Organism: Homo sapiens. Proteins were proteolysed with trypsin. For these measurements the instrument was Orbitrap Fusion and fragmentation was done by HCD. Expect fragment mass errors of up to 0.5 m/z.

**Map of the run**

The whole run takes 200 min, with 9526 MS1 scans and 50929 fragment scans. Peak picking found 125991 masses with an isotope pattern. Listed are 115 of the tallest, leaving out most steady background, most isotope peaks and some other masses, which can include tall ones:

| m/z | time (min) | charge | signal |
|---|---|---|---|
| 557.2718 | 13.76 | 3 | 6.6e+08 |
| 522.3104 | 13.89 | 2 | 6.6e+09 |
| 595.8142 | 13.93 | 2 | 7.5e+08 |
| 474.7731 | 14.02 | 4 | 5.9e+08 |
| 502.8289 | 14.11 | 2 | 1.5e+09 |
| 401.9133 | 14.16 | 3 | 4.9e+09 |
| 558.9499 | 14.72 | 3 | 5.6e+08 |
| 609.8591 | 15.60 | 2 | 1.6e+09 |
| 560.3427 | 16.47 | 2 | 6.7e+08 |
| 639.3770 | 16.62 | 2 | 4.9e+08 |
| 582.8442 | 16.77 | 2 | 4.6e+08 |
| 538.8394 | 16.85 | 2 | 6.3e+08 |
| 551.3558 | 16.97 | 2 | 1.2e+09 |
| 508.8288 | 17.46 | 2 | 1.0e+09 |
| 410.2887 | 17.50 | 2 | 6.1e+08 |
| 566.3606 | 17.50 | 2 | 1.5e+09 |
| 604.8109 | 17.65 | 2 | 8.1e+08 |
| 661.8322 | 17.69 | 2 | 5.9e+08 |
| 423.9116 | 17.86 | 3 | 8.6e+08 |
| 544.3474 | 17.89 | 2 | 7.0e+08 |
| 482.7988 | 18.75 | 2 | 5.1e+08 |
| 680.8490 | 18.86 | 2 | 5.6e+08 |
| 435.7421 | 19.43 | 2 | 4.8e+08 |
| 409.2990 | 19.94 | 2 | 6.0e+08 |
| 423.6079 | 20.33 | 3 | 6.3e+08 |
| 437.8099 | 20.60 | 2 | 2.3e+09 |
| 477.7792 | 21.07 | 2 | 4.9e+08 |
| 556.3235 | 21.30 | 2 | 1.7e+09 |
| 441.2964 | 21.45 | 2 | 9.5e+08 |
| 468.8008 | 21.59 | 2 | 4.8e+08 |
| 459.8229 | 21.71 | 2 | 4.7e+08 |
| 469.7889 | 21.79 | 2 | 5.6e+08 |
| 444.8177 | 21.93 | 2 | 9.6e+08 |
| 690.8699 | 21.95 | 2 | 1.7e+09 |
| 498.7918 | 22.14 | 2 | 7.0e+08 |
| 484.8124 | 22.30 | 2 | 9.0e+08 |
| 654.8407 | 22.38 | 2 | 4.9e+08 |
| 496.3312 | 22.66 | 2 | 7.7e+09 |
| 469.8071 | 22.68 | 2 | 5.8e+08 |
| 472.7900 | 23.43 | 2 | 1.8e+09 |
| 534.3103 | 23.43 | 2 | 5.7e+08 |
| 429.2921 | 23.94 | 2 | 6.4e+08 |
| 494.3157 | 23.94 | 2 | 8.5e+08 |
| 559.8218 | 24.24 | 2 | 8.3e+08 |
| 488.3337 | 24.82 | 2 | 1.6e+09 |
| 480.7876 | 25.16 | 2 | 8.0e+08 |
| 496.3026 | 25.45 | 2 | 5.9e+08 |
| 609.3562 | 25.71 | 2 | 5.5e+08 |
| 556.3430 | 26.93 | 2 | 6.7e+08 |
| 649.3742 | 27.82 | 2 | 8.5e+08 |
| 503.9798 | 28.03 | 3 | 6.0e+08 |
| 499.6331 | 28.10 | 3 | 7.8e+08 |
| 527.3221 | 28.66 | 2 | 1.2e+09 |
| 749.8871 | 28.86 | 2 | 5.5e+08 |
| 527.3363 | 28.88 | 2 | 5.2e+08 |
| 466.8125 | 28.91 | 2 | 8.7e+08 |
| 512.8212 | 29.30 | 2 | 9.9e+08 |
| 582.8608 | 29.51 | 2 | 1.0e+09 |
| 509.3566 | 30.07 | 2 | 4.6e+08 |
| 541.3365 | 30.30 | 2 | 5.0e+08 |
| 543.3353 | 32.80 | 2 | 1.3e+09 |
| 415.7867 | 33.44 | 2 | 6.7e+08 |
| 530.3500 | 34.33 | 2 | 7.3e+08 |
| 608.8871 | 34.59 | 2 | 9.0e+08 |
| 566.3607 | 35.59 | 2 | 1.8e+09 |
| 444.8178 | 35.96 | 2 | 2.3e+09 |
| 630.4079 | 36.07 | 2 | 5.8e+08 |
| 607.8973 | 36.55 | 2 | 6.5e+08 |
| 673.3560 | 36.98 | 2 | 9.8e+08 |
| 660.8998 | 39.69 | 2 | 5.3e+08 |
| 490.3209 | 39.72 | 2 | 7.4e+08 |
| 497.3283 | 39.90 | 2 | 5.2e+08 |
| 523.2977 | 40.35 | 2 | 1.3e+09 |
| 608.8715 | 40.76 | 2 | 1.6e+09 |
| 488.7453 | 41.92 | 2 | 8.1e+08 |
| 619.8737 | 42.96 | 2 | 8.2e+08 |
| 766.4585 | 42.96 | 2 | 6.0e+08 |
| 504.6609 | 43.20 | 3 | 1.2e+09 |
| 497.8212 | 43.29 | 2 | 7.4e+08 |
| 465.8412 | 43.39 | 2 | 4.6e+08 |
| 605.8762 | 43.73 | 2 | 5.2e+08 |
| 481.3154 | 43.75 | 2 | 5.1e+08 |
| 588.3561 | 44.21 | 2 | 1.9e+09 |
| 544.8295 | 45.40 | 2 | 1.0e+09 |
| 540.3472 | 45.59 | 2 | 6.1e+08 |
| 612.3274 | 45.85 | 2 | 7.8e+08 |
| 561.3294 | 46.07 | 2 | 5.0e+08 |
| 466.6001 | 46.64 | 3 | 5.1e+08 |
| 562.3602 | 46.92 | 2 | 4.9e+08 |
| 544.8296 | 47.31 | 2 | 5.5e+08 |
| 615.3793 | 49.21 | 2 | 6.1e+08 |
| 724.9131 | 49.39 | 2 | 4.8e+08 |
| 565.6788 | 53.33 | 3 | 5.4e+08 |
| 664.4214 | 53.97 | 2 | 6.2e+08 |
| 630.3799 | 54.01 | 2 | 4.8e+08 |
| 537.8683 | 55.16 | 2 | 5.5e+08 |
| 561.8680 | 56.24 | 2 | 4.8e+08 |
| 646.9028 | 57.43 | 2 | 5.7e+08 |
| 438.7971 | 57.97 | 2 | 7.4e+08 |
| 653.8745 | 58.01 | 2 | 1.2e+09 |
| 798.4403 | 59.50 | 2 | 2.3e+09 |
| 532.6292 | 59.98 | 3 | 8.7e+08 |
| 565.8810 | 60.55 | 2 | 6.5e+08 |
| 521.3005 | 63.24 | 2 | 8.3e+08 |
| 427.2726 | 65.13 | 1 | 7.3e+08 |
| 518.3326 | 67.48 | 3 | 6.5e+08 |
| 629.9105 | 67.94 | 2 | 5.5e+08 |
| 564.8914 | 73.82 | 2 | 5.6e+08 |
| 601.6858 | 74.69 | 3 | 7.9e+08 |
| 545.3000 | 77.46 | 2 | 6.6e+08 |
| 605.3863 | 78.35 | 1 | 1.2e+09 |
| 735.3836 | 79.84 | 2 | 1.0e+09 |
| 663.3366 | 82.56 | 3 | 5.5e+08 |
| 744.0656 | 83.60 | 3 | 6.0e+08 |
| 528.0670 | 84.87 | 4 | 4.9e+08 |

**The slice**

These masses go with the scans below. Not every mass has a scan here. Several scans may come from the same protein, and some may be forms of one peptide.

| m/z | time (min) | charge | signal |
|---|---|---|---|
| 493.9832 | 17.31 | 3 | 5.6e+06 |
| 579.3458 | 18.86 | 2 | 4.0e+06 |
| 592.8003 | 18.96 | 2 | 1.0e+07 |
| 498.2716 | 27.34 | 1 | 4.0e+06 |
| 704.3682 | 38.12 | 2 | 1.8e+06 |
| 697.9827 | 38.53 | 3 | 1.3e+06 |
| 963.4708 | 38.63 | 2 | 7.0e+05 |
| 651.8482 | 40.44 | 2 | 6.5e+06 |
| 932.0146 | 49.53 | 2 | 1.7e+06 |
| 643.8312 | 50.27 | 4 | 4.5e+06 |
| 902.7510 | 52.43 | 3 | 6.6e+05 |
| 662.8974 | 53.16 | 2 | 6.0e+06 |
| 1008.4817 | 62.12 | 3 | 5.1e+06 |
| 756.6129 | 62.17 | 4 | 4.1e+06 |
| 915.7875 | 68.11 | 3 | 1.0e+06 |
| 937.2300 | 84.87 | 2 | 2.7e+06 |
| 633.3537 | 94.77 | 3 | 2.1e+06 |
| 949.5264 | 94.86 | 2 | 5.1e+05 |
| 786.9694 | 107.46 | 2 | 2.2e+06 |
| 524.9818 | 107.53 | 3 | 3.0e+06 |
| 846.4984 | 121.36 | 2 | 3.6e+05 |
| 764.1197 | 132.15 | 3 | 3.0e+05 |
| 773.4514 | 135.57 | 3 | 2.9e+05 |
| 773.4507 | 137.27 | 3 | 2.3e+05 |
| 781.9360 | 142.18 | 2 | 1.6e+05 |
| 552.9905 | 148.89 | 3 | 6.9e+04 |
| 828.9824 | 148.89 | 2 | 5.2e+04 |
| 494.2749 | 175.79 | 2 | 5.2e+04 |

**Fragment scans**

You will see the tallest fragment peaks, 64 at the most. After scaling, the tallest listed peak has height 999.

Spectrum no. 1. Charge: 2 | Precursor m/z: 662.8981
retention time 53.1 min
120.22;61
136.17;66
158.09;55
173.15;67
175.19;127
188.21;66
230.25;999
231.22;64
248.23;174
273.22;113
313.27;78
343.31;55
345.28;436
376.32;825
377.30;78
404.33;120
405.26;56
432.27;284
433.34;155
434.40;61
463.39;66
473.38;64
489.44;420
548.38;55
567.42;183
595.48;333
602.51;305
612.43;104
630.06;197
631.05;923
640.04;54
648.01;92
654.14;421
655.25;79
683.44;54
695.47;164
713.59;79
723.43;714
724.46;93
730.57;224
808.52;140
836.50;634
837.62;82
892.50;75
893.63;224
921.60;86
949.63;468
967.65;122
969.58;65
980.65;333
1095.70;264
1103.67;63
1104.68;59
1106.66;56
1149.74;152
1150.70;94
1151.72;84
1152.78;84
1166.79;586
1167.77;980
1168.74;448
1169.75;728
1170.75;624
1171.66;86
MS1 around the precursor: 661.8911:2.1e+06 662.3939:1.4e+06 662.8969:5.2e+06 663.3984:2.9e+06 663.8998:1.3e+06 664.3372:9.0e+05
Matched peaks:
| m/z | ion |
|---|---|
| 136.17 | imm Y |
| 345.28 | b1 |
| 376.32 | y1 |
| 377.30 | y1 isotope |
| 404.33 | a2 |
| 432.27 | b2 |
| 489.44 | y2 |
| 567.42 | a3 |
| 595.48 | b3 |
| 602.51 | y3 |
| 654.14 | p-18^2+ |
| 713.59 | y4-17 |
| 723.43 | b4 |
| 724.46 | b4 isotope |
| 730.57 | y4 |
| 808.52 | a5 |
| 836.50 | b5 |
| 837.62 | b5 isotope |
| 893.63 | y5 |
| 921.60 | a6 |
| 949.63 | b6 |
| 980.65 | y6 |
Leading candidate: [TMT6plex]-DSYQLLK[TMT6plex]
Estimated confidence: very high

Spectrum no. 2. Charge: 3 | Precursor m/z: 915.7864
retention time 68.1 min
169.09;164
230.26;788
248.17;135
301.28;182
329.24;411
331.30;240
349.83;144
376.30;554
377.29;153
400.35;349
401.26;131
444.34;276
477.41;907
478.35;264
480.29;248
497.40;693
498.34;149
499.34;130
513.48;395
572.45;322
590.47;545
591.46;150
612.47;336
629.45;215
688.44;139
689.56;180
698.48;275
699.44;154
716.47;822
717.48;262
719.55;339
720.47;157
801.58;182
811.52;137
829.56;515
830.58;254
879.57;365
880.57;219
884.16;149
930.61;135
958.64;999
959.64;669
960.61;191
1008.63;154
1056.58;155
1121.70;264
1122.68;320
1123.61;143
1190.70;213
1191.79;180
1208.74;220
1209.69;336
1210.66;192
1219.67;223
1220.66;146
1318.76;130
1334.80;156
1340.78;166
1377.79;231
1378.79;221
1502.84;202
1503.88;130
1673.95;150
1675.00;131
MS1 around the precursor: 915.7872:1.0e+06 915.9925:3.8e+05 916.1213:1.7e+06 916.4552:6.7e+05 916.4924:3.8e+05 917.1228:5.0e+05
Matched peaks:
| m/z | ion |
|---|---|
| 331.30 | b1 |
| 376.30 | y1 |
| 377.29 | y1 isotope |
| 444.34 | b2 |
| 477.41 | y2 |
| 478.35 | y2 isotope |
| 572.45 | b3 |
| 590.47 | y3 |
| 591.46 | y3 isotope |
| 612.47 | b4-17 |
| 629.45 | b4 |
| 689.56 | y10^2+ |
| 698.48 | b5-18 |
| 716.47 | b5 |
| 717.48 | b5 isotope |
| 719.55 | y4 |
| 720.47 | y4 isotope |
| 801.58 | a6 |
| 811.52 | b6-18 |
| 829.56 | b6 |
| 830.58 | b6 isotope |
| 879.57 | y5 |
| 880.57 | y5 isotope |
| 930.61 | a7 |
| 958.64 | b7 |
| 959.64 | b7 isotope |
| 1008.63 | y6 |
| 1121.70 | b8 |
| 1122.68 | y7 |
| 1123.61 | y7 isotope |
| 1190.70 | b9-18 |
| 1191.79 | b9-18 isotope |
| 1208.74 | b9 |
| 1209.69 | y8 |
| 1210.66 | y8 isotope |
| 1377.79 | y10 |
| 1378.79 | y10 isotope |
Leading candidate: [TMT6plex]-TIQGSIEYSC[Carbamidomethyl]PASNEC[Carbamidomethyl]EITK[TMT6plex]
Estimated confidence: very high

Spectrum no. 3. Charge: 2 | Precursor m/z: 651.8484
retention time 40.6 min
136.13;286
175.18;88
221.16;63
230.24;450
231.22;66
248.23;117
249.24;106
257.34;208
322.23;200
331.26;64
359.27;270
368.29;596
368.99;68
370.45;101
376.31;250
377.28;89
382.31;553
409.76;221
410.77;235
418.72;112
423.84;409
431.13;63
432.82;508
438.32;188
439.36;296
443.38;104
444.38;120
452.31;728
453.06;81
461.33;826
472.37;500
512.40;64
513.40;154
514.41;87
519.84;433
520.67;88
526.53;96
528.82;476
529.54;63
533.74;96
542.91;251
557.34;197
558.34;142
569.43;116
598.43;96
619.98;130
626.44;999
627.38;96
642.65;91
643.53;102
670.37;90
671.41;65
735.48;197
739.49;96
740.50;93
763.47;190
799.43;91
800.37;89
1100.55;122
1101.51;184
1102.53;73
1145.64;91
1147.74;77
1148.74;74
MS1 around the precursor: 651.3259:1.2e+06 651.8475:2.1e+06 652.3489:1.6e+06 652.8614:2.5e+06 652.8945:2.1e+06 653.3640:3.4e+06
Matched peaks:
| m/z | ion |
|---|---|
| 136.13 | imm Y |
| 331.26 | a1 |
| 359.27 | b1 |
| 382.31 | y3 |
| 432.82 | b6^2+ |
| 439.36 | y4 |
| 444.38 | a2 |
| 461.33 | b7^2+ |
| 472.37 | b2 |
| 542.91 | b8^2+ |
| 569.43 | b3 |
| 598.43 | a4 |
| 626.44 | b4 |
| 627.38 | b4 isotope |
| 735.48 | a5 |
| 763.47 | b5 |
Leading candidate: [TMT6plex]-ELPGHTGYLS
Estimated confidence: very high

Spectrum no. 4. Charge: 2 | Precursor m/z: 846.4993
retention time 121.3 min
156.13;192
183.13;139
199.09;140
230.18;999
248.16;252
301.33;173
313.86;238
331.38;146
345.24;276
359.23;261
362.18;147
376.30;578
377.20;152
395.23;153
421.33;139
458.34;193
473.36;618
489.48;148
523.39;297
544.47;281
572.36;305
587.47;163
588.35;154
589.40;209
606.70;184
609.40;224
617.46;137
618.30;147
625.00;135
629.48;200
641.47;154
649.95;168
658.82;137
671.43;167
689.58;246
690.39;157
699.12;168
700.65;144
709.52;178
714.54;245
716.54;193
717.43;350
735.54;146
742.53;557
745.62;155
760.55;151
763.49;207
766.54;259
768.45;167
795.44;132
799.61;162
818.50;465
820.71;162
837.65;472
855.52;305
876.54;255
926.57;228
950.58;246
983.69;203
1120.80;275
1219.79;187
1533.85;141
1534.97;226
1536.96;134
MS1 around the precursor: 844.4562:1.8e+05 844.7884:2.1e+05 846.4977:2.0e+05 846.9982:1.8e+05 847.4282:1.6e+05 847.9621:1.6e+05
Matched peaks:
| m/z | ion |
|---|---|
| 345.24 | b1 |
| 359.23 | y1-17 |
| 376.30 | y1 |
| 377.20 | y1 isotope |
| 473.36 | b2 |
| 523.39 | y2 |
| 544.47 | a3 |
| 572.36 | b3 |
| 629.48 | b4 |
| 709.52 | y3 |
| 742.53 | b5 |
| 766.54 | y4 |
| 855.52 | b6 |
| 926.57 | b7 |
| 950.58 | y6 |
| 983.69 | b8 |
| 1120.80 | y8 |
| 1219.79 | y9 |
Leading candidate: [TMT6plex]-DQVGILAGWFK[TMT6plex]
Estimated confidence: very high

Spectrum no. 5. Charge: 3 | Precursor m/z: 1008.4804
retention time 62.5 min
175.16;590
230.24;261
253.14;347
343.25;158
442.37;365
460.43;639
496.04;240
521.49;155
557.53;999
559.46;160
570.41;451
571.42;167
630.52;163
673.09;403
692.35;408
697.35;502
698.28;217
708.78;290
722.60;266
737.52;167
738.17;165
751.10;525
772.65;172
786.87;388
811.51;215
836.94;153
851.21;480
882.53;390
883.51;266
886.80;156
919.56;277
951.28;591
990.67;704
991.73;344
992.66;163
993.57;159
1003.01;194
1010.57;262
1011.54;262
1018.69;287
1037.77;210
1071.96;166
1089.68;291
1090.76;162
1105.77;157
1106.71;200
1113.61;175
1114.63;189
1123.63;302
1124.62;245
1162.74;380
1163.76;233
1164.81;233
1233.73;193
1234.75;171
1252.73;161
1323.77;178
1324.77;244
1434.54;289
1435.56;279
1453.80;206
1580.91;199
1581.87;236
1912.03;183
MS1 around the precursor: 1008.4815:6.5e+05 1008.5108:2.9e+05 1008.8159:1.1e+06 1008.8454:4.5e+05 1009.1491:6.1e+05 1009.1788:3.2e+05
Matched peaks:
| m/z | ion |
|---|---|
| 175.16 | y1 |
| 557.53 | b10^2+ |
| 559.46 | a4 |
| 570.41 | b4-17 |
| 571.42 | b4-17 isotope |
| 673.09 | b13^2+ |
| 697.35 | y5 |
| 698.28 | y5 isotope |
| 722.60 | b14^2+ |
| 751.10 | b15^2+ |
| 786.87 | b16^2+ |
| 811.51 | y6 |
| 851.21 | b17^2+ |
| 882.53 | y7 |
| 883.51 | y7 isotope |
| 886.80 | b18^2+ |
| 951.28 | b19^2+ |
| 1010.57 | y8 |
| 1071.96 | b21^2+ |
| 1113.61 | b10 |
| 1123.63 | y9 |
| 1124.62 | y9 isotope |
| 1252.73 | y10 |
| 1323.77 | y11 |
| 1580.91 | y14 |
| 1581.87 | y14 isotope |
Leading candidate: [TMT6plex]-GSGRPEGGADSSGVGAEAELQANPFYDR
Estimated confidence: very high

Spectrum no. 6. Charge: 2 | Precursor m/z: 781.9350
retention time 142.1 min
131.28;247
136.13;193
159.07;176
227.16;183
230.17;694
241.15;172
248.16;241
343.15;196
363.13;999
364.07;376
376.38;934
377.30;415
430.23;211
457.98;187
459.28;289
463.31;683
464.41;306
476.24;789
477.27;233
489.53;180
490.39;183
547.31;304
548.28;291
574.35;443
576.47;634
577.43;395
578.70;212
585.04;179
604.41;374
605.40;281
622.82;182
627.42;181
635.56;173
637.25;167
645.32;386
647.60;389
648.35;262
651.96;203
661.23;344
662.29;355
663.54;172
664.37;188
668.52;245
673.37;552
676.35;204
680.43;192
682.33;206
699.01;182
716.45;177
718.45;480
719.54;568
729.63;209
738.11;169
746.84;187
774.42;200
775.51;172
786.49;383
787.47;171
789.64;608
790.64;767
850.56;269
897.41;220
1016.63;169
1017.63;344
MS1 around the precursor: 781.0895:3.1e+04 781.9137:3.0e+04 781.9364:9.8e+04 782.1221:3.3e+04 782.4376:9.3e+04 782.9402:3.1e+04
Matched peaks:
| m/z | ion |
|---|---|
| 376.38 | y1 |
| 490.39 | b2 |
| 547.31 | y3 |
| 576.47 | a3 |
| 604.41 | b3 |
| 661.23 | b4 |
| 774.42 | b5 |
| 789.64 | y5 |
| 1016.63 | b7 |
Leading candidate: [TMT6plex]-EMNGIEINGK[TMT6plex]
Estimated confidence: low

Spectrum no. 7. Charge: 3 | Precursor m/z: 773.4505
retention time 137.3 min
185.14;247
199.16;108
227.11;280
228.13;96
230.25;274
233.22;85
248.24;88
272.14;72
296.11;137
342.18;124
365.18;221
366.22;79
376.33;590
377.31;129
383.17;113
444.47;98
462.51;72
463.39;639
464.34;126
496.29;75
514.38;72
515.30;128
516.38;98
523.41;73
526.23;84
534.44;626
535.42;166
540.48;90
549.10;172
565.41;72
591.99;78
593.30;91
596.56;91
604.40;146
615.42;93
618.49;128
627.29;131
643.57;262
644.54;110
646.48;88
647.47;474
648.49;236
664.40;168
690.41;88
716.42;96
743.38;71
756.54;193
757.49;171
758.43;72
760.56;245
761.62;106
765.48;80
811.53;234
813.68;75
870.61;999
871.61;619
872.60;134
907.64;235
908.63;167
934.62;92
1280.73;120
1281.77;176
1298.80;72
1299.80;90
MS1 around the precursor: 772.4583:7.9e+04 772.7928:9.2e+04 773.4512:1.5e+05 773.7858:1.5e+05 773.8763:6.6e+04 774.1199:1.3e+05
Matched peaks:
| m/z | ion |
|---|---|
| 376.33 | y1 |
| 377.31 | y1 isotope |
| 444.47 | b2 |
| 463.39 | y2 |
| 464.34 | y2 isotope |
| 515.30 | b3 |
| 534.44 | y3 |
| 535.42 | y3 isotope |
| 549.10 | b8^2+ |
| 615.42 | a4 |
| 643.57 | b4 |
| 644.54 | b4 isotope |
| 647.47 | y4 |
| 648.49 | y4 isotope |
| 756.54 | b5 |
| 760.56 | y5 |
| 761.62 | y5 isotope |
| 870.61 | b6 |
| 871.61 | b6 isotope |
| 907.64 | y6 |
| 908.63 | y6 isotope |
| 1280.73 | b10-18 |
| 1298.80 | b10 |
Leading candidate: [TMT6plex]-TLAQLNPESS[Formyl]LFIIASK[TMT6plex]
Estimated confidence: low
Next best: [TMT6plex]-TLAQLNPES[Formyl]SLFIIASK[TMT6plex] (very low)
Too few site-determining ions to place the modification firmly.

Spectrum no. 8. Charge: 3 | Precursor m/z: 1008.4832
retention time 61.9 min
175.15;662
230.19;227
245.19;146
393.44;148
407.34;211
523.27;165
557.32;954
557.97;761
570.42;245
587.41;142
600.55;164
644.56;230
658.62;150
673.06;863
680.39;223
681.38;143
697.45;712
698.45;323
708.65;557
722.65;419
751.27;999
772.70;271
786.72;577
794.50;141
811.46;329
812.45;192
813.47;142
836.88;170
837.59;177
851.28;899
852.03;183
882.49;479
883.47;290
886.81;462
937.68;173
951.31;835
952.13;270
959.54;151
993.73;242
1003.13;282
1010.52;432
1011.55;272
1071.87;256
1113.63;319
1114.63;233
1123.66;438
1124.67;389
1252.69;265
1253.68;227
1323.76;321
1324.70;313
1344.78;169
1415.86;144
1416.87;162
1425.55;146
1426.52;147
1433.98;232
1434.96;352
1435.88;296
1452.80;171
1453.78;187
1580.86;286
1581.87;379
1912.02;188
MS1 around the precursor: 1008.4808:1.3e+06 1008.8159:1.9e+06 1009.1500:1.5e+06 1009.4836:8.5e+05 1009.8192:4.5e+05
The same precursor as scan 5. The peaks in common include that scan's y5, y6, y7, y8, y9, y10, y11 and y14.
Matched peaks:
| m/z | ion |
|---|---|
| 175.15 | y1 |
| 407.34 | b6^2+ |
| 557.32 | b10^2+ |
| 570.42 | b4-17 |
| 587.41 | b4 |
| 644.56 | b12^2+ |
| 673.06 | b13^2+ |
| 680.39 | y5-17 |
| 697.45 | y5 |
| 698.45 | y5 isotope |
| 722.65 | b14^2+ |
| 751.27 | b15^2+ |
| 786.72 | b16^2+ |
| 794.50 | y6-17 |
| 811.46 | y6 |
| 812.45 | y6 isotope |
| 851.28 | b17^2+ |
| 882.49 | y7 |
| 883.47 | y7 isotope |
| 886.81 | b18^2+ |
| 951.31 | b19^2+ |
| 1010.52 | y8 |
| 1011.55 | y8 isotope |
| 1071.87 | b21^2+ |
| 1113.63 | b10 |
| 1114.63 | b10 isotope |
| 1123.66 | y9 |
| 1124.67 | y9 isotope |
| 1252.69 | y10 |
| 1253.68 | y10 isotope |
| 1323.76 | y11 |
| 1324.70 | y11 isotope |
| 1344.78 | b13 |
| 1425.55 | b27^2+ |
| 1452.80 | y12 |
| 1453.78 | y12 isotope |
| 1580.86 | y14 |
Leading candidate: [TMT6plex]-GSGRPEGGADSSGVGAEAELQANPFYDR
Estimated confidence: very high

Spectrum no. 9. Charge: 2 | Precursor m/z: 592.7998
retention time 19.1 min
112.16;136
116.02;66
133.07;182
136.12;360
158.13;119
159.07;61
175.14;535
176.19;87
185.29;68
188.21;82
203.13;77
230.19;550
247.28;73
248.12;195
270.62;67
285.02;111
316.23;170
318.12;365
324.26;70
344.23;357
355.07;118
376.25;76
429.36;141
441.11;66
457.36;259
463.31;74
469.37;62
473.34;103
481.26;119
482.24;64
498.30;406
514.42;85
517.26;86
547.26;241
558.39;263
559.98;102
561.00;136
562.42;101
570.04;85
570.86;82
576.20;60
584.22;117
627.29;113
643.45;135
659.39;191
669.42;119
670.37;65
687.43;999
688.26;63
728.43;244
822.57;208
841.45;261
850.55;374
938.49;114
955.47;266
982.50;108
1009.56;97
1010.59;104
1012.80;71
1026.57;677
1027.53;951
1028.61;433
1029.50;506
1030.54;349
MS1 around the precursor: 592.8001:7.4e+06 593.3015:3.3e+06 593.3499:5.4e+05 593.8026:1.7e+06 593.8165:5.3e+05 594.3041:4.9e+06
Matched peaks:
| m/z | ion |
|---|---|
| 136.12 | imm Y |
| 158.13 | y1-17 |
| 175.14 | y1 |
| 316.23 | a1 |
| 344.23 | b1 |
| 429.36 | a2 |
| 457.36 | b2 |
| 481.26 | y3-17 |
| 498.30 | y3 |
| 558.39 | b3 |
| 627.29 | y4 |
| 669.42 | b4-18 |
| 687.43 | b4 |
| 688.26 | b4 isotope |
| 728.43 | y5 |
| 841.45 | y6 |
| 850.55 | b5 |
| 982.50 | a6 |
| 1010.59 | b6 |
Leading candidate: [TMT6plex]-NITEYC[Carbamidomethyl]R
Estimated confidence: very high

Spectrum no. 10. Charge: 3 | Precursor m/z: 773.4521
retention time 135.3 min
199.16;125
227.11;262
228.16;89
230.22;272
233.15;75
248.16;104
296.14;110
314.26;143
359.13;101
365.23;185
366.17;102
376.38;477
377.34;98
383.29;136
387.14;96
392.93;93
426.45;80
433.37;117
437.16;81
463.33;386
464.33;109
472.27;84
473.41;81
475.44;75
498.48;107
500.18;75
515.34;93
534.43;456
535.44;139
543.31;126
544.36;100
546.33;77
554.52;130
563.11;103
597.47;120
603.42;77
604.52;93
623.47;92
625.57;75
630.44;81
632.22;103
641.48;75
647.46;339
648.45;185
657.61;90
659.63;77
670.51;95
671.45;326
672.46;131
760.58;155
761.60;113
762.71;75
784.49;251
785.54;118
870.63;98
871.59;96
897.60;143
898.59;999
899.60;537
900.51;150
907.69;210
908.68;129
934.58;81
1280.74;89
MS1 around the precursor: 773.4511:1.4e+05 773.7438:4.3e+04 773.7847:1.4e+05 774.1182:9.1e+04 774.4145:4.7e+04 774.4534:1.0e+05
Matched peaks:
| m/z | ion |
|---|---|
| 376.38 | y1 |
| 377.34 | y1 isotope |
| 463.33 | y2 |
| 464.33 | y2 isotope |
| 472.27 | b2 |
| 515.34 | a3 |
| 534.43 | y3 |
| 535.44 | y3 isotope |
| 543.31 | b3 |
| 554.52 | y8^2+ |
| 563.11 | b8^2+ |
| 630.44 | y4-17 |
| 647.46 | y4 |
| 648.45 | y4 isotope |
| 671.45 | b4 |
| 672.46 | b4 isotope |
| 760.58 | y5 |
| 784.49 | b5 |
| 785.54 | b5 isotope |
| 898.59 | b6 |
| 899.60 | b6 isotope |
| 907.69 | y6 |
| 908.68 | y6 isotope |
| 1280.74 | b10-18 |
Leading candidate: [TMT6plex]-T[Formyl]LAQLNPESSLFIIASK[TMT6plex]
Estimated confidence: high

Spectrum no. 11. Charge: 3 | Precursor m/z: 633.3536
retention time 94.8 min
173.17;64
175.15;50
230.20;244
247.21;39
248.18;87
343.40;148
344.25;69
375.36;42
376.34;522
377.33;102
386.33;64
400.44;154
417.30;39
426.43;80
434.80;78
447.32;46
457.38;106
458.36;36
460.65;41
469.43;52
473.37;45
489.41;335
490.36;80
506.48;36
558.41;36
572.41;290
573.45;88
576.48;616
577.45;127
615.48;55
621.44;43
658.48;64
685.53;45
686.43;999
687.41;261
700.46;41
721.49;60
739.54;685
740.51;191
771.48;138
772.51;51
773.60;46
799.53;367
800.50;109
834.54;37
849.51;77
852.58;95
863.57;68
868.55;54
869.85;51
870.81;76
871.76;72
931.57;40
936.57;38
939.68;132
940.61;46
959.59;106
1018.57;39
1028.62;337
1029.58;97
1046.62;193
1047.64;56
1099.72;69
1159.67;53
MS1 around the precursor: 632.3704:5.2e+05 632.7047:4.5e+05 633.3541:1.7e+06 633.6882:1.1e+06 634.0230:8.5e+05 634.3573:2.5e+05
Matched peaks:
| m/z | ion |
|---|---|
| 376.34 | y1 |
| 377.33 | y1 isotope |
| 400.44 | b6^2+ |
| 457.38 | b3 |
| 458.36 | b3 isotope |
| 489.41 | y2 |
| 490.36 | y2 isotope |
| 558.41 | y3-18 |
| 572.41 | b4 |
| 573.45 | b4 isotope |
| 576.48 | y3 |
| 577.45 | y3 isotope |
| 658.48 | a5 |
| 686.43 | b5 |
| 687.41 | b5 isotope |
| 739.54 | y4 |
| 740.51 | y4 isotope |
| 799.53 | b6 |
| 800.50 | b6 isotope |
| 834.54 | y5-18 |
| 852.58 | y5 |
| 939.68 | y6 |
| 940.61 | y6 isotope |
| 959.59 | b7 |
| 1028.62 | b8-18 |
| 1029.58 | b8-18 isotope |
| 1046.62 | b8 |
| 1047.64 | b8 isotope |
| 1099.72 | y7 |
| 1159.67 | b9 |
Leading candidate: [TMT6plex]-GGLDNIC[Carbamidomethyl]SIYSLK[TMT6plex]
Estimated confidence: very high

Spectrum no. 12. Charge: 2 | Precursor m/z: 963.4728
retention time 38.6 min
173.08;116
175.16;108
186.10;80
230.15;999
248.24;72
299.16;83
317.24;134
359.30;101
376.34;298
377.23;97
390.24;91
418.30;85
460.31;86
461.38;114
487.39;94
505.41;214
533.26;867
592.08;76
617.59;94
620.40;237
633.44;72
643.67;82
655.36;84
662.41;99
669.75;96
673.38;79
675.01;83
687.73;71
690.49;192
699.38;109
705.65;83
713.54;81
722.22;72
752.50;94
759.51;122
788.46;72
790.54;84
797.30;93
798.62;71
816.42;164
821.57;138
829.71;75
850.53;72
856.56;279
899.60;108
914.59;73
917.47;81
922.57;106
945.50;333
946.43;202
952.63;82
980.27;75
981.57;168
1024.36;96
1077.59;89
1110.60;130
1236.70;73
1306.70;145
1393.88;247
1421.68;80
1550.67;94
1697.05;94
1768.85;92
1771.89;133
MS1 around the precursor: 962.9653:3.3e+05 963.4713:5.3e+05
Matched peaks:
| m/z | ion |
|---|---|
| 317.24 | b1 |
| 359.30 | y1-17 |
| 376.34 | y1 |
| 377.23 | y1 isotope |
| 390.24 | a2 |
| 418.30 | b2 |
| 487.39 | y2-18 |
| 505.41 | y2 or a3 |
| 533.26 | b3 |
| 620.40 | b4 |
| 633.44 | y3 |
| 673.38 | y4-17 |
| 690.49 | y4 |
| 699.38 | b5-18 |
| 788.46 | a6 |
| 798.62 | b6-18 |
| 816.42 | b6 |
| 821.57 | y5 |
| 945.50 | b7 |
| 946.43 | b7 isotope |
| 981.57 | y6 |
| 1077.59 | a8 |
| 1110.60 | y7 |
| 1236.70 | b9 |
| 1306.70 | y9 |
| 1393.88 | y10 |
| 1421.68 | b11 |
| 1550.67 | b12 |
Leading candidate: [TMT6plex]-STDSPVEC[Carbamidomethyl]MGQEK[TMT6plex]
Estimated confidence: very high

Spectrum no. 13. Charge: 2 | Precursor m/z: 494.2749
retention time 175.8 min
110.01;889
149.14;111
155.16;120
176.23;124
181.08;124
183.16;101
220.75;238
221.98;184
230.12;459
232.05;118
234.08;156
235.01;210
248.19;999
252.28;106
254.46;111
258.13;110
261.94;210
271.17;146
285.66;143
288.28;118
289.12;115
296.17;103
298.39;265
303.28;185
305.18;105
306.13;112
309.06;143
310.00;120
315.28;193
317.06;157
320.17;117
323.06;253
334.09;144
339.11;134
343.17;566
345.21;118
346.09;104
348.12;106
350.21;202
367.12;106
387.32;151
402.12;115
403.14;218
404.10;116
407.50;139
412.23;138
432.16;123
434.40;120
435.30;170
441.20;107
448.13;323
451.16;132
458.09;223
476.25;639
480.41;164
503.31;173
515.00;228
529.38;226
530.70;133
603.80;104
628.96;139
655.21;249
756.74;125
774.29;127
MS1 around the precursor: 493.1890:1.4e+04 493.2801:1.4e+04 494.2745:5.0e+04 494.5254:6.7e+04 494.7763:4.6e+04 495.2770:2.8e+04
Matched peaks: no assignments
Leading candidate: unknown

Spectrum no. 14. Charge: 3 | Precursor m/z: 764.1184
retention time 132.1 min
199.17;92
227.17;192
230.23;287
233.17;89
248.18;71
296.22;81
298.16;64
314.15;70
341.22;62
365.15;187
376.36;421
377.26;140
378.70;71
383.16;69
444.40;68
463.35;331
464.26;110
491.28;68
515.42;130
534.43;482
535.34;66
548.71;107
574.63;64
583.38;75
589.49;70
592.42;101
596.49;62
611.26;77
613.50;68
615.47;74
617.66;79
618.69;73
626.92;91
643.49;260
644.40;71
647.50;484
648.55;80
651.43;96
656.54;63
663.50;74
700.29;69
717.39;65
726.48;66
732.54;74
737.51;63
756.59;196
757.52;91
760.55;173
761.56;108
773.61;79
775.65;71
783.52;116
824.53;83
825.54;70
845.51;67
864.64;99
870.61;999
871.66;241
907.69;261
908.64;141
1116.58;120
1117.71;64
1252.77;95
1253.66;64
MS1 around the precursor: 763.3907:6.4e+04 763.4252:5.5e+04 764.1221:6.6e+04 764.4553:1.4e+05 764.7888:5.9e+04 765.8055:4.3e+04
Compared with scan 10, this peptide measures about 28.00 Da lighter. Recurring here: scan 10's y1, y2, y3, y4, y5 and y6. Shifted by that mass: scan 10's b2 to 444.40, b3 to 515.42, b4 to 643.49, b5 to 756.59, b6 to 870.61.
Matched peaks:
| m/z | ion |
|---|---|
| 376.36 | y1 |
| 377.26 | y1 isotope |
| 444.40 | b2 |
| 463.35 | y2 |
| 464.26 | y2 isotope |
| 515.42 | b3 |
| 534.43 | y3 |
| 535.34 | y3 isotope |
| 583.38 | b9-18^2+ |
| 592.42 | b9^2+ |
| 615.47 | a4 |
| 626.92 | b10-18^2+ |
| 643.49 | b4 |
| 644.40 | b4 isotope |
| 647.50 | y4 |
| 648.55 | y4 isotope |
| 756.59 | b5 |
| 757.52 | b5 isotope |
| 760.55 | y5 |
| 761.56 | y5 isotope |
| 824.53 | y13^2+ |
| 870.61 | b6 |
| 871.66 | b6 isotope |
| 907.69 | y6 |
| 908.64 | y6 isotope |
| 1252.77 | b10-18 |
| 1253.66 | b10-18 isotope |
Leading candidate: [TMT6plex]-TLAQLNPESSLFIIASK[TMT6plex]
Estimated confidence: very high

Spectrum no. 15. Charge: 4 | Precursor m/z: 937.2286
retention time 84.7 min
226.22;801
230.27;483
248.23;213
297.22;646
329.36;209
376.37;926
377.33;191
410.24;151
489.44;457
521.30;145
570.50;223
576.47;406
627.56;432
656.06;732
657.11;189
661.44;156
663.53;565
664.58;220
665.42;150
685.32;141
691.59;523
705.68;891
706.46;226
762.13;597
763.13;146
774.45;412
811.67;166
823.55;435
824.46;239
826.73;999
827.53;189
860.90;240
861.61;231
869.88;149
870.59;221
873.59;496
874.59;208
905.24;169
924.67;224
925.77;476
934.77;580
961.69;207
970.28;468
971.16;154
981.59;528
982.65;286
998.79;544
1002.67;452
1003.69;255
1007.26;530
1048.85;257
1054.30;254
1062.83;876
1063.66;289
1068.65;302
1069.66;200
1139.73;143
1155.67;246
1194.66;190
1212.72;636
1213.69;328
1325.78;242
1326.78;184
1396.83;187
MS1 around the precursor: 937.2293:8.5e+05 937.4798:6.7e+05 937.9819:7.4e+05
Matched peaks: no assignments
Leading candidate: unknown

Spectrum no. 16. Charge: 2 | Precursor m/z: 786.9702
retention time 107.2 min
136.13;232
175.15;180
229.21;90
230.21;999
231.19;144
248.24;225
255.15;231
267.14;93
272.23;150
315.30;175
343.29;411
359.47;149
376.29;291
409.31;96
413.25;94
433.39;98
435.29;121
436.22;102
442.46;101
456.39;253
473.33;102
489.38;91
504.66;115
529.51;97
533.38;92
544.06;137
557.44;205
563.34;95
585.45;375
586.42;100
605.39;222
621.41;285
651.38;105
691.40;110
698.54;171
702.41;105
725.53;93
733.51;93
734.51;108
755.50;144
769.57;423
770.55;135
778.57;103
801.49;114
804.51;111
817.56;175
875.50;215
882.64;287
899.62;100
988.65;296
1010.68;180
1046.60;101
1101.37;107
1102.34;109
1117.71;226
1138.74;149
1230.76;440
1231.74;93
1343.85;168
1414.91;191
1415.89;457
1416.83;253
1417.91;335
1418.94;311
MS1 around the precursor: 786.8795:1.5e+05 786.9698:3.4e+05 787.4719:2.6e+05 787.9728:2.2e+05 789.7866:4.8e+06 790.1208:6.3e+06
Matched peaks:
| m/z | ion |
|---|---|
| 136.13 | imm Y |
| 175.15 | y1 |
| 272.23 | y2 |
| 315.30 | a1 |
| 343.29 | b1 |
| 435.29 | y3 |
| 456.39 | b2 |
| 557.44 | a3 |
| 563.34 | y4 |
| 585.45 | b3 |
| 586.42 | b3 isotope |
| 691.40 | y5 |
| 698.54 | b4 |
| 769.57 | b5 |
| 770.55 | b5 isotope |
| 804.51 | y6 |
| 875.50 | y7 |
| 882.64 | b6 |
| 988.65 | y8 |
| 1010.68 | b7 |
| 1117.71 | y9 |
| 1138.74 | b8 |
| 1230.76 | y10 |
| 1231.74 | y10 isotope |
Leading candidate: [TMT6plex]-LLELALQQYPR
Estimated confidence: very high

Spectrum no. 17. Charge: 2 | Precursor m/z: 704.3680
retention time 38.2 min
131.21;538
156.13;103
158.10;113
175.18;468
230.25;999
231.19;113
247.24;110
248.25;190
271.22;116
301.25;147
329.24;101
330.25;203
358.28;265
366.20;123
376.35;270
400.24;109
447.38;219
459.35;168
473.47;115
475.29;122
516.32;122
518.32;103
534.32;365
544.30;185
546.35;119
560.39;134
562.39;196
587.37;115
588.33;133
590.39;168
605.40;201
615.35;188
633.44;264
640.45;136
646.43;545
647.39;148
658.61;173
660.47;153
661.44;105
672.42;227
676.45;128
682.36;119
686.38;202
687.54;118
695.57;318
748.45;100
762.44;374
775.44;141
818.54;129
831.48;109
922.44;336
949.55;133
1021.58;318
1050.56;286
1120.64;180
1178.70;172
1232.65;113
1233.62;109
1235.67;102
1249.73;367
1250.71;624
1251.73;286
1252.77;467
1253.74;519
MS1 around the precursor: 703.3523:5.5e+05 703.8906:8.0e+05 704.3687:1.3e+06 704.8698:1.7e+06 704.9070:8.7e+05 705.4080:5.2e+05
Matched peaks:
| m/z | ion |
|---|---|
| 158.10 | y1-17 |
| 175.18 | y1 |
| 271.22 | y2-17 |
| 330.25 | a1 |
| 358.28 | b1 |
| 459.35 | b2 |
| 475.29 | y8^2+ |
| 562.39 | a3 |
| 590.39 | b3 |
| 646.43 | y5 |
| 647.39 | b4 |
| 695.57 | p-18^2+ |
| 762.44 | b5 |
| 818.54 | y7 |
| 922.44 | b6 |
| 949.55 | y8 |
| 1021.58 | b7 |
| 1050.56 | y9 |
| 1120.64 | b8 |
Leading candidate: [TMT6plex]-QTMGDC[Carbamidomethyl]VVLR
Estimated confidence: very high

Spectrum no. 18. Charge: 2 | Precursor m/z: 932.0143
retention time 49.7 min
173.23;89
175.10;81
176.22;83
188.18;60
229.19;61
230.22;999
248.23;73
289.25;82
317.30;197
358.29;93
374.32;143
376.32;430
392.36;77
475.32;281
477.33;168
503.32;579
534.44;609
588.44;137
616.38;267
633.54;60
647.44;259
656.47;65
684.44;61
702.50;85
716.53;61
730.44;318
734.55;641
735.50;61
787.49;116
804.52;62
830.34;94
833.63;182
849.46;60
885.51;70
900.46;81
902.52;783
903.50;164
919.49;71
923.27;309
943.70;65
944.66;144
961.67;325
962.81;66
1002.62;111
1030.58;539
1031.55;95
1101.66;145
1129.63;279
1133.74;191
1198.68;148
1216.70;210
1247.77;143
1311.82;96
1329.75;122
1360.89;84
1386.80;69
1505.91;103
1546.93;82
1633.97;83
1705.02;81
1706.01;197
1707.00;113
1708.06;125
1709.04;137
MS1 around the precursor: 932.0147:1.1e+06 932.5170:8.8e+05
Matched peaks:
| m/z | ion |
|---|---|
| 289.25 | a1 |
| 317.30 | b1 |
| 358.29 | y1-18 |
| 374.32 | b2 |
| 376.32 | y1 |
| 475.32 | a3 |
| 477.33 | y2 |
| 503.32 | b3 |
| 534.44 | y3 |
| 588.44 | a4 |
| 616.38 | b4 |
| 647.44 | y4 |
| 702.50 | a5 |
| 716.53 | y5-18 |
| 730.44 | b5 |
| 734.55 | y5 |
| 735.50 | y5 isotope |
| 787.49 | b6 |
| 833.63 | y6 |
| 885.51 | b7-17 |
| 902.52 | b7 |
| 903.50 | b7 isotope |
| 923.27 | p-18^2+ |
| 943.70 | y7-18 |
| 944.66 | y7-17 |
| 961.67 | y7 |
| 962.81 | y7 isotope |
| 1002.62 | a8 |
| 1030.58 | b8 |
| 1031.55 | b8 isotope |
| 1101.66 | a9 |
| 1129.63 | b9 |
| 1133.74 | y9 |
| 1198.68 | b10-18 |
| 1216.70 | b10 |
| 1247.77 | y10 |
| 1311.82 | b11-18 |
| 1329.75 | b11 |
| 1360.89 | y11 |
| 1386.80 | b12 |
| 1546.93 | y13 |
Leading candidate: [TMT6plex]-SGELNGDQVSLGTK[TMT6plex]
Estimated confidence: very high

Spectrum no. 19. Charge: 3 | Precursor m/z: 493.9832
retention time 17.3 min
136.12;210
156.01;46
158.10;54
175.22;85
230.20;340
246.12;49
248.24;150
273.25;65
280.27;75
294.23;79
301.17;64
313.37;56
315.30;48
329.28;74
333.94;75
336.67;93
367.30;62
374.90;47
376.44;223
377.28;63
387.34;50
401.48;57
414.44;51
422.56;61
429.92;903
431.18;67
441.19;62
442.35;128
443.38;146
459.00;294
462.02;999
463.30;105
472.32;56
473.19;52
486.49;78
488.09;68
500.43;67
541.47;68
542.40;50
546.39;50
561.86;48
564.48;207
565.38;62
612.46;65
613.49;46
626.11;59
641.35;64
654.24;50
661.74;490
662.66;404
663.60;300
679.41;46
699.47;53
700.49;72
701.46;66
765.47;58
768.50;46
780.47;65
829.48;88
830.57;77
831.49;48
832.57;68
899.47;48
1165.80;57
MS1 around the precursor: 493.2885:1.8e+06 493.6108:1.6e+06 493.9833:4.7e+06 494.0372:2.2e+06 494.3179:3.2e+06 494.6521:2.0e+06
Matched peaks:
| m/z | ion |
|---|---|
| 376.44 | y1 |
| 377.28 | y1 isotope |
| 459.00 | b4^2+ |
| 463.30 | y2 |
| 546.39 | y3-18 |
| 564.48 | y3 |
| 565.38 | y3 isotope |
| 679.41 | y4 |
| 700.49 | b2 |
| 780.47 | y5 |
Leading candidate: [TMT6plex]-K[TMT6plex]LTDTSK[TMT6plex]
Estimated confidence: very high

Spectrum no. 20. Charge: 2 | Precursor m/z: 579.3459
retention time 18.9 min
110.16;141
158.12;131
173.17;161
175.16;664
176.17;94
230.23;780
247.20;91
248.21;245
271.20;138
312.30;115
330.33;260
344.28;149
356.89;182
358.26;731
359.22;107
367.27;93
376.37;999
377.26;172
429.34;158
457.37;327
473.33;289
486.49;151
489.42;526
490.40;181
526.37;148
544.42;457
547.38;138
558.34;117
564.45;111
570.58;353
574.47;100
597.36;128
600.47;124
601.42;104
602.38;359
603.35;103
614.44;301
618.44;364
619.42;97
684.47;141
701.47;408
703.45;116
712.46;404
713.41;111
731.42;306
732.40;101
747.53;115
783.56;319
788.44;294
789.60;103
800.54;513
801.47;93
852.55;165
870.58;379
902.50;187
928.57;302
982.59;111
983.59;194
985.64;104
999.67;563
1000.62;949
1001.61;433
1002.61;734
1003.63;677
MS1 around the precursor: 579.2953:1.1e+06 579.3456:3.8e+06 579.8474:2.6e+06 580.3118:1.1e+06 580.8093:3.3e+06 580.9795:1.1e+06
Matched peaks:
| m/z | ion |
|---|---|
| 158.12 | y1-17 |
| 175.16 | y1 |
| 271.20 | y2-17 |
| 330.33 | a1 |
| 358.26 | b1 |
| 359.22 | b1 isotope |
| 429.34 | a2 or y4-17 |
| 457.37 | b2 |
| 526.37 | b3-18 |
| 544.42 | b3 |
| 570.58 | p-18^2+ |
| 597.36 | y6-17 |
| 614.44 | y6 |
| 684.47 | y7-17 or a5 |
| 701.47 | y7 |
| 712.46 | b5 |
| 713.41 | b5 isotope |
| 783.56 | b6 |
| 800.54 | y8 |
| 801.47 | y8 isotope |
| 852.55 | b7-18 |
| 870.58 | b7 |
| 983.59 | b8 |
Leading candidate: [TMT6plex]-QVSPAASLR
Estimated confidence: very high

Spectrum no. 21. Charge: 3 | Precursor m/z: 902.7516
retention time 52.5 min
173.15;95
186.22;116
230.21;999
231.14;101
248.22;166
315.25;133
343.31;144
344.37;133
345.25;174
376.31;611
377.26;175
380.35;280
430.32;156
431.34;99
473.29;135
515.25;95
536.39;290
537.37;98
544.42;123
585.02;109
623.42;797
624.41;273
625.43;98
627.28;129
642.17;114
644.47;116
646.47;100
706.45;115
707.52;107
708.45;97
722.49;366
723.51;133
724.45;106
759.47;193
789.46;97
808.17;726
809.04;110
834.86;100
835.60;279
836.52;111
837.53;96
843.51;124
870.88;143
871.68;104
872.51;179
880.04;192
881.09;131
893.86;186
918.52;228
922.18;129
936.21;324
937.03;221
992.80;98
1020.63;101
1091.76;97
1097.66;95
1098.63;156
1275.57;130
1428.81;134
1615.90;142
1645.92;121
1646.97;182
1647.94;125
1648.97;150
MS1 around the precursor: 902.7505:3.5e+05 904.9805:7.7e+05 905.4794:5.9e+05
Matched peaks:
| m/z | ion |
|---|---|
| 376.31 | y1 |
| 377.26 | y1 isotope |
| 380.35 | b4^2+ |
| 515.25 | b2 |
| 536.39 | y2 |
| 537.37 | y2 isotope |
| 623.42 | y3 |
| 624.41 | y3 isotope |
| 644.47 | b3 |
| 722.49 | y4 |
| 723.51 | y4 isotope |
| 759.47 | b4 |
| 808.17 | b11^2+ |
| 835.60 | y5 |
| 836.52 | y5 isotope |
| 843.51 | b12^2+ |
| 936.21 | b14^2+ |
| 992.80 | b15^2+ |
| 1020.63 | y7 |
| 1091.76 | y8 |
Leading candidate: [TMT6plex]-EREDEC[Carbamidomethyl]FSC[Carbamidomethyl]GDAGQLVSC[Carbamidomethyl]K[TMT6plex] as its M+1 isotope
Estimated confidence: very high

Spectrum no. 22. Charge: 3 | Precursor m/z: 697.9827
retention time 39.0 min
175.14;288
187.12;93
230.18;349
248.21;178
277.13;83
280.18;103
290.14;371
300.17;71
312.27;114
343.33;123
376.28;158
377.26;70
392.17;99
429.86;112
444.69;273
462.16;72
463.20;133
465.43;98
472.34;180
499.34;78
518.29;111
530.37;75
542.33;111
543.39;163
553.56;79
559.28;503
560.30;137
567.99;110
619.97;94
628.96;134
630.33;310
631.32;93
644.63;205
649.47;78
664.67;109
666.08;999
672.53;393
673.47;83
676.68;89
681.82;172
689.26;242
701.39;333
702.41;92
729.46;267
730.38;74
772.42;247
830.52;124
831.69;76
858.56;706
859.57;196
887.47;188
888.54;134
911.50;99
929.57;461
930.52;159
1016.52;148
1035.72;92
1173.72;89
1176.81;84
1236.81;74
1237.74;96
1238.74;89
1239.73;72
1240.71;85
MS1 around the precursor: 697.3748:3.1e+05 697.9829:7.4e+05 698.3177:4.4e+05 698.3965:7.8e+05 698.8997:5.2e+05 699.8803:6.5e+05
Matched peaks:
| m/z | ion |
|---|---|
| 175.14 | y1 |
| 280.18 | y5^2+ |
| 290.14 | y2 |
| 343.33 | b1 |
| 444.69 | y9^2+ |
| 462.16 | y4 |
| 465.43 | b7^2+ |
| 472.34 | b2 |
| 543.39 | b3 |
| 559.28 | y5 |
| 560.30 | y5 isotope |
| 630.33 | y6 |
| 631.32 | y6 isotope |
| 672.53 | b4 |
| 673.47 | b4 isotope |
| 701.39 | y7 |
| 702.41 | y7 isotope |
| 729.46 | b5 |
| 730.38 | b5 isotope |
| 772.42 | y8 |
| 830.52 | a6 |
| 858.56 | b6 |
| 859.57 | b6 isotope |
| 887.47 | y9 |
| 888.54 | y9 isotope |
| 911.50 | b7-18 |
| 929.57 | b7 |
| 930.52 | b7 isotope |
| 1016.52 | y10 |
Leading candidate: [TMT6plex]-LEAEGEAM[Oxidation]EDAAAPGDDR
Estimated confidence: very high

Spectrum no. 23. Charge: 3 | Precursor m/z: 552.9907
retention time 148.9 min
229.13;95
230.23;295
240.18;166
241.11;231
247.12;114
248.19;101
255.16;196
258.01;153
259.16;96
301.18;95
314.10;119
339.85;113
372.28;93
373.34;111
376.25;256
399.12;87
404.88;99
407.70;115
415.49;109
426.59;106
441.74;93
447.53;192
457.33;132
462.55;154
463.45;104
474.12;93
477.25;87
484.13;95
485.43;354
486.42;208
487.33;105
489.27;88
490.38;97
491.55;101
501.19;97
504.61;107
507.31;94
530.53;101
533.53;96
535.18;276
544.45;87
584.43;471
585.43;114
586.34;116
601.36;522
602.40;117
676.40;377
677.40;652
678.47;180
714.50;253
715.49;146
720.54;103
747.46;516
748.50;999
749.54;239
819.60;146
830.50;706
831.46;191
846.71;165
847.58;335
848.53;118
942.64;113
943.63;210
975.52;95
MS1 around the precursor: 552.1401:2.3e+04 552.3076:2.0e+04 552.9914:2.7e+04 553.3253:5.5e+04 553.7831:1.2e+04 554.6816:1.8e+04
Matched peaks:
| m/z | ion |
|---|---|
| 372.28 | b2 |
| 373.34 | y3 |
| 485.43 | b3 |
| 486.42 | y4 |
| 584.43 | b4 |
| 585.43 | b4 isotope |
| 601.36 | y5 |
| 602.40 | y5 isotope |
| 714.50 | y6 |
| 830.50 | b6 |
| 831.46 | b6 isotope |
| 942.64 | y8 |
| 943.63 | b7 |
Leading candidate: [TMT6plex]-AALVMDLIDLTPR
Estimated confidence: very high

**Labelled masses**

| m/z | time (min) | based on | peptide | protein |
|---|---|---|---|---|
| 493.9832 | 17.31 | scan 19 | [TMT6plex]-K[TMT6plex]LTDTSK[TMT6plex] | CCAR1 |
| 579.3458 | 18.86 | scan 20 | [TMT6plex]-QVSPAASLR | TASOR2 |
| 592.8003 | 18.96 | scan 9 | [TMT6plex]-NITEYC[Carbamidomethyl]R | RECQL |
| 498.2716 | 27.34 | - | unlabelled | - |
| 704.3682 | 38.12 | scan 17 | [TMT6plex]-QTMGDC[Carbamidomethyl]VVLR | TMEM115 |
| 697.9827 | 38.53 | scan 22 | [TMT6plex]-LEAEGEAM[Oxidation]EDAAAPGDDR | NDUFV3 |
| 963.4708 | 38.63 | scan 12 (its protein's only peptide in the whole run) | [TMT6plex]-STDSPVEC[Carbamidomethyl]MGQEK[TMT6plex] | F3 (rests on one peptide) |
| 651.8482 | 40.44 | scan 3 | [TMT6plex]-ELPGHTGYLS | GNB2 (or a close relative) |
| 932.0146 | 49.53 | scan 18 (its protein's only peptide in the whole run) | [TMT6plex]-SGELNGDQVSLGTK[TMT6plex] | CUSTOS (rests on one peptide) |
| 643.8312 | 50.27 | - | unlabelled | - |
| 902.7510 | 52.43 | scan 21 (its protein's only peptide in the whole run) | [TMT6plex]-EREDEC[Carbamidomethyl]FSC[Carbamidomethyl]GDAGQLVSC[Carbamidomethyl]K[TMT6plex] as its M+1 isotope | NSD1 (rests on one peptide) |
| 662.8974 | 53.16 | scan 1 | [TMT6plex]-DSYQLLK[TMT6plex] | TAF5 |
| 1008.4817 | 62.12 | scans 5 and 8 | [TMT6plex]-GSGRPEGGADSSGVGAEAELQANPFYDR | ATPAF1 |
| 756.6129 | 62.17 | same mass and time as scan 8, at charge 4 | [TMT6plex]-GSGRPEGGADSSGVGAEAELQANPFYDR | ATPAF1 |
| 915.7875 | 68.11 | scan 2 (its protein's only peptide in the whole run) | [TMT6plex]-TIQGSIEYSC[Carbamidomethyl]PASNEC[Carbamidomethyl]EITK[TMT6plex] | ESRRA (rests on one peptide) |
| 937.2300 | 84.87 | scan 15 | unlabelled | - |
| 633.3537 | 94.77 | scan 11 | [TMT6plex]-GGLDNIC[Carbamidomethyl]SIYSLK[TMT6plex] | GNB2 |
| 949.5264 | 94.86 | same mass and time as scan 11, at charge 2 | [TMT6plex]-GGLDNIC[Carbamidomethyl]SIYSLK[TMT6plex] | GNB2 |
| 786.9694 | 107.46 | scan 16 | [TMT6plex]-LLELALQQYPR | DNAJC1 |
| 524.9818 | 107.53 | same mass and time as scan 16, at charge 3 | [TMT6plex]-LLELALQQYPR | DNAJC1 |
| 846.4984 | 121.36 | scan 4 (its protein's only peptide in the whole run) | [TMT6plex]-DQVGILAGWFK[TMT6plex] | SAMD4B (rests on one peptide) |
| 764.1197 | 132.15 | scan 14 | [TMT6plex]-TLAQLNPESSLFIIASK[TMT6plex] | GPI |
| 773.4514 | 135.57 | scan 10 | [TMT6plex]-T[Formyl]LAQLNPESSLFIIASK[TMT6plex] | GPI |
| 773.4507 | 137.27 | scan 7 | [TMT6plex]-TLAQLNPESS[Formyl]LFIIASK[TMT6plex] (site uncertain) | GPI |
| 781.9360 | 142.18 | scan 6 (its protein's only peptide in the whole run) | [TMT6plex]-EMNGIEINGK[TMT6plex] (only a guess) | RBM44, if the peptide is right (rests on one peptide) |
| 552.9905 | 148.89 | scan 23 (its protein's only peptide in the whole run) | [TMT6plex]-AALVMDLIDLTPR | NSD1 (rests on one peptide) |
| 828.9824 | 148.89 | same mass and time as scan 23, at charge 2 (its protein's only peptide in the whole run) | [TMT6plex]-AALVMDLIDLTPR | NSD1 (rests on one peptide) |
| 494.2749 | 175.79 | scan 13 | unlabelled | - |

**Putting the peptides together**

- Scans 3 and 11: 2 peptides of Guanine nucleotide-binding protein G(I)/G(S)/G(T) subunit beta-2 (GNB2, P62879). These scans cover residues 115-127 and 138-147 of its 340 residues. 1 of the peptides could also come from a close relative.
- Scans 21 and 23: 2 peptides of Histone-lysine N-methyltransferase, H3 lysine-36 specific (NSD1, Q96L73). These scans cover residues 2116-2134 and 2452-2464 of its 2696 residues.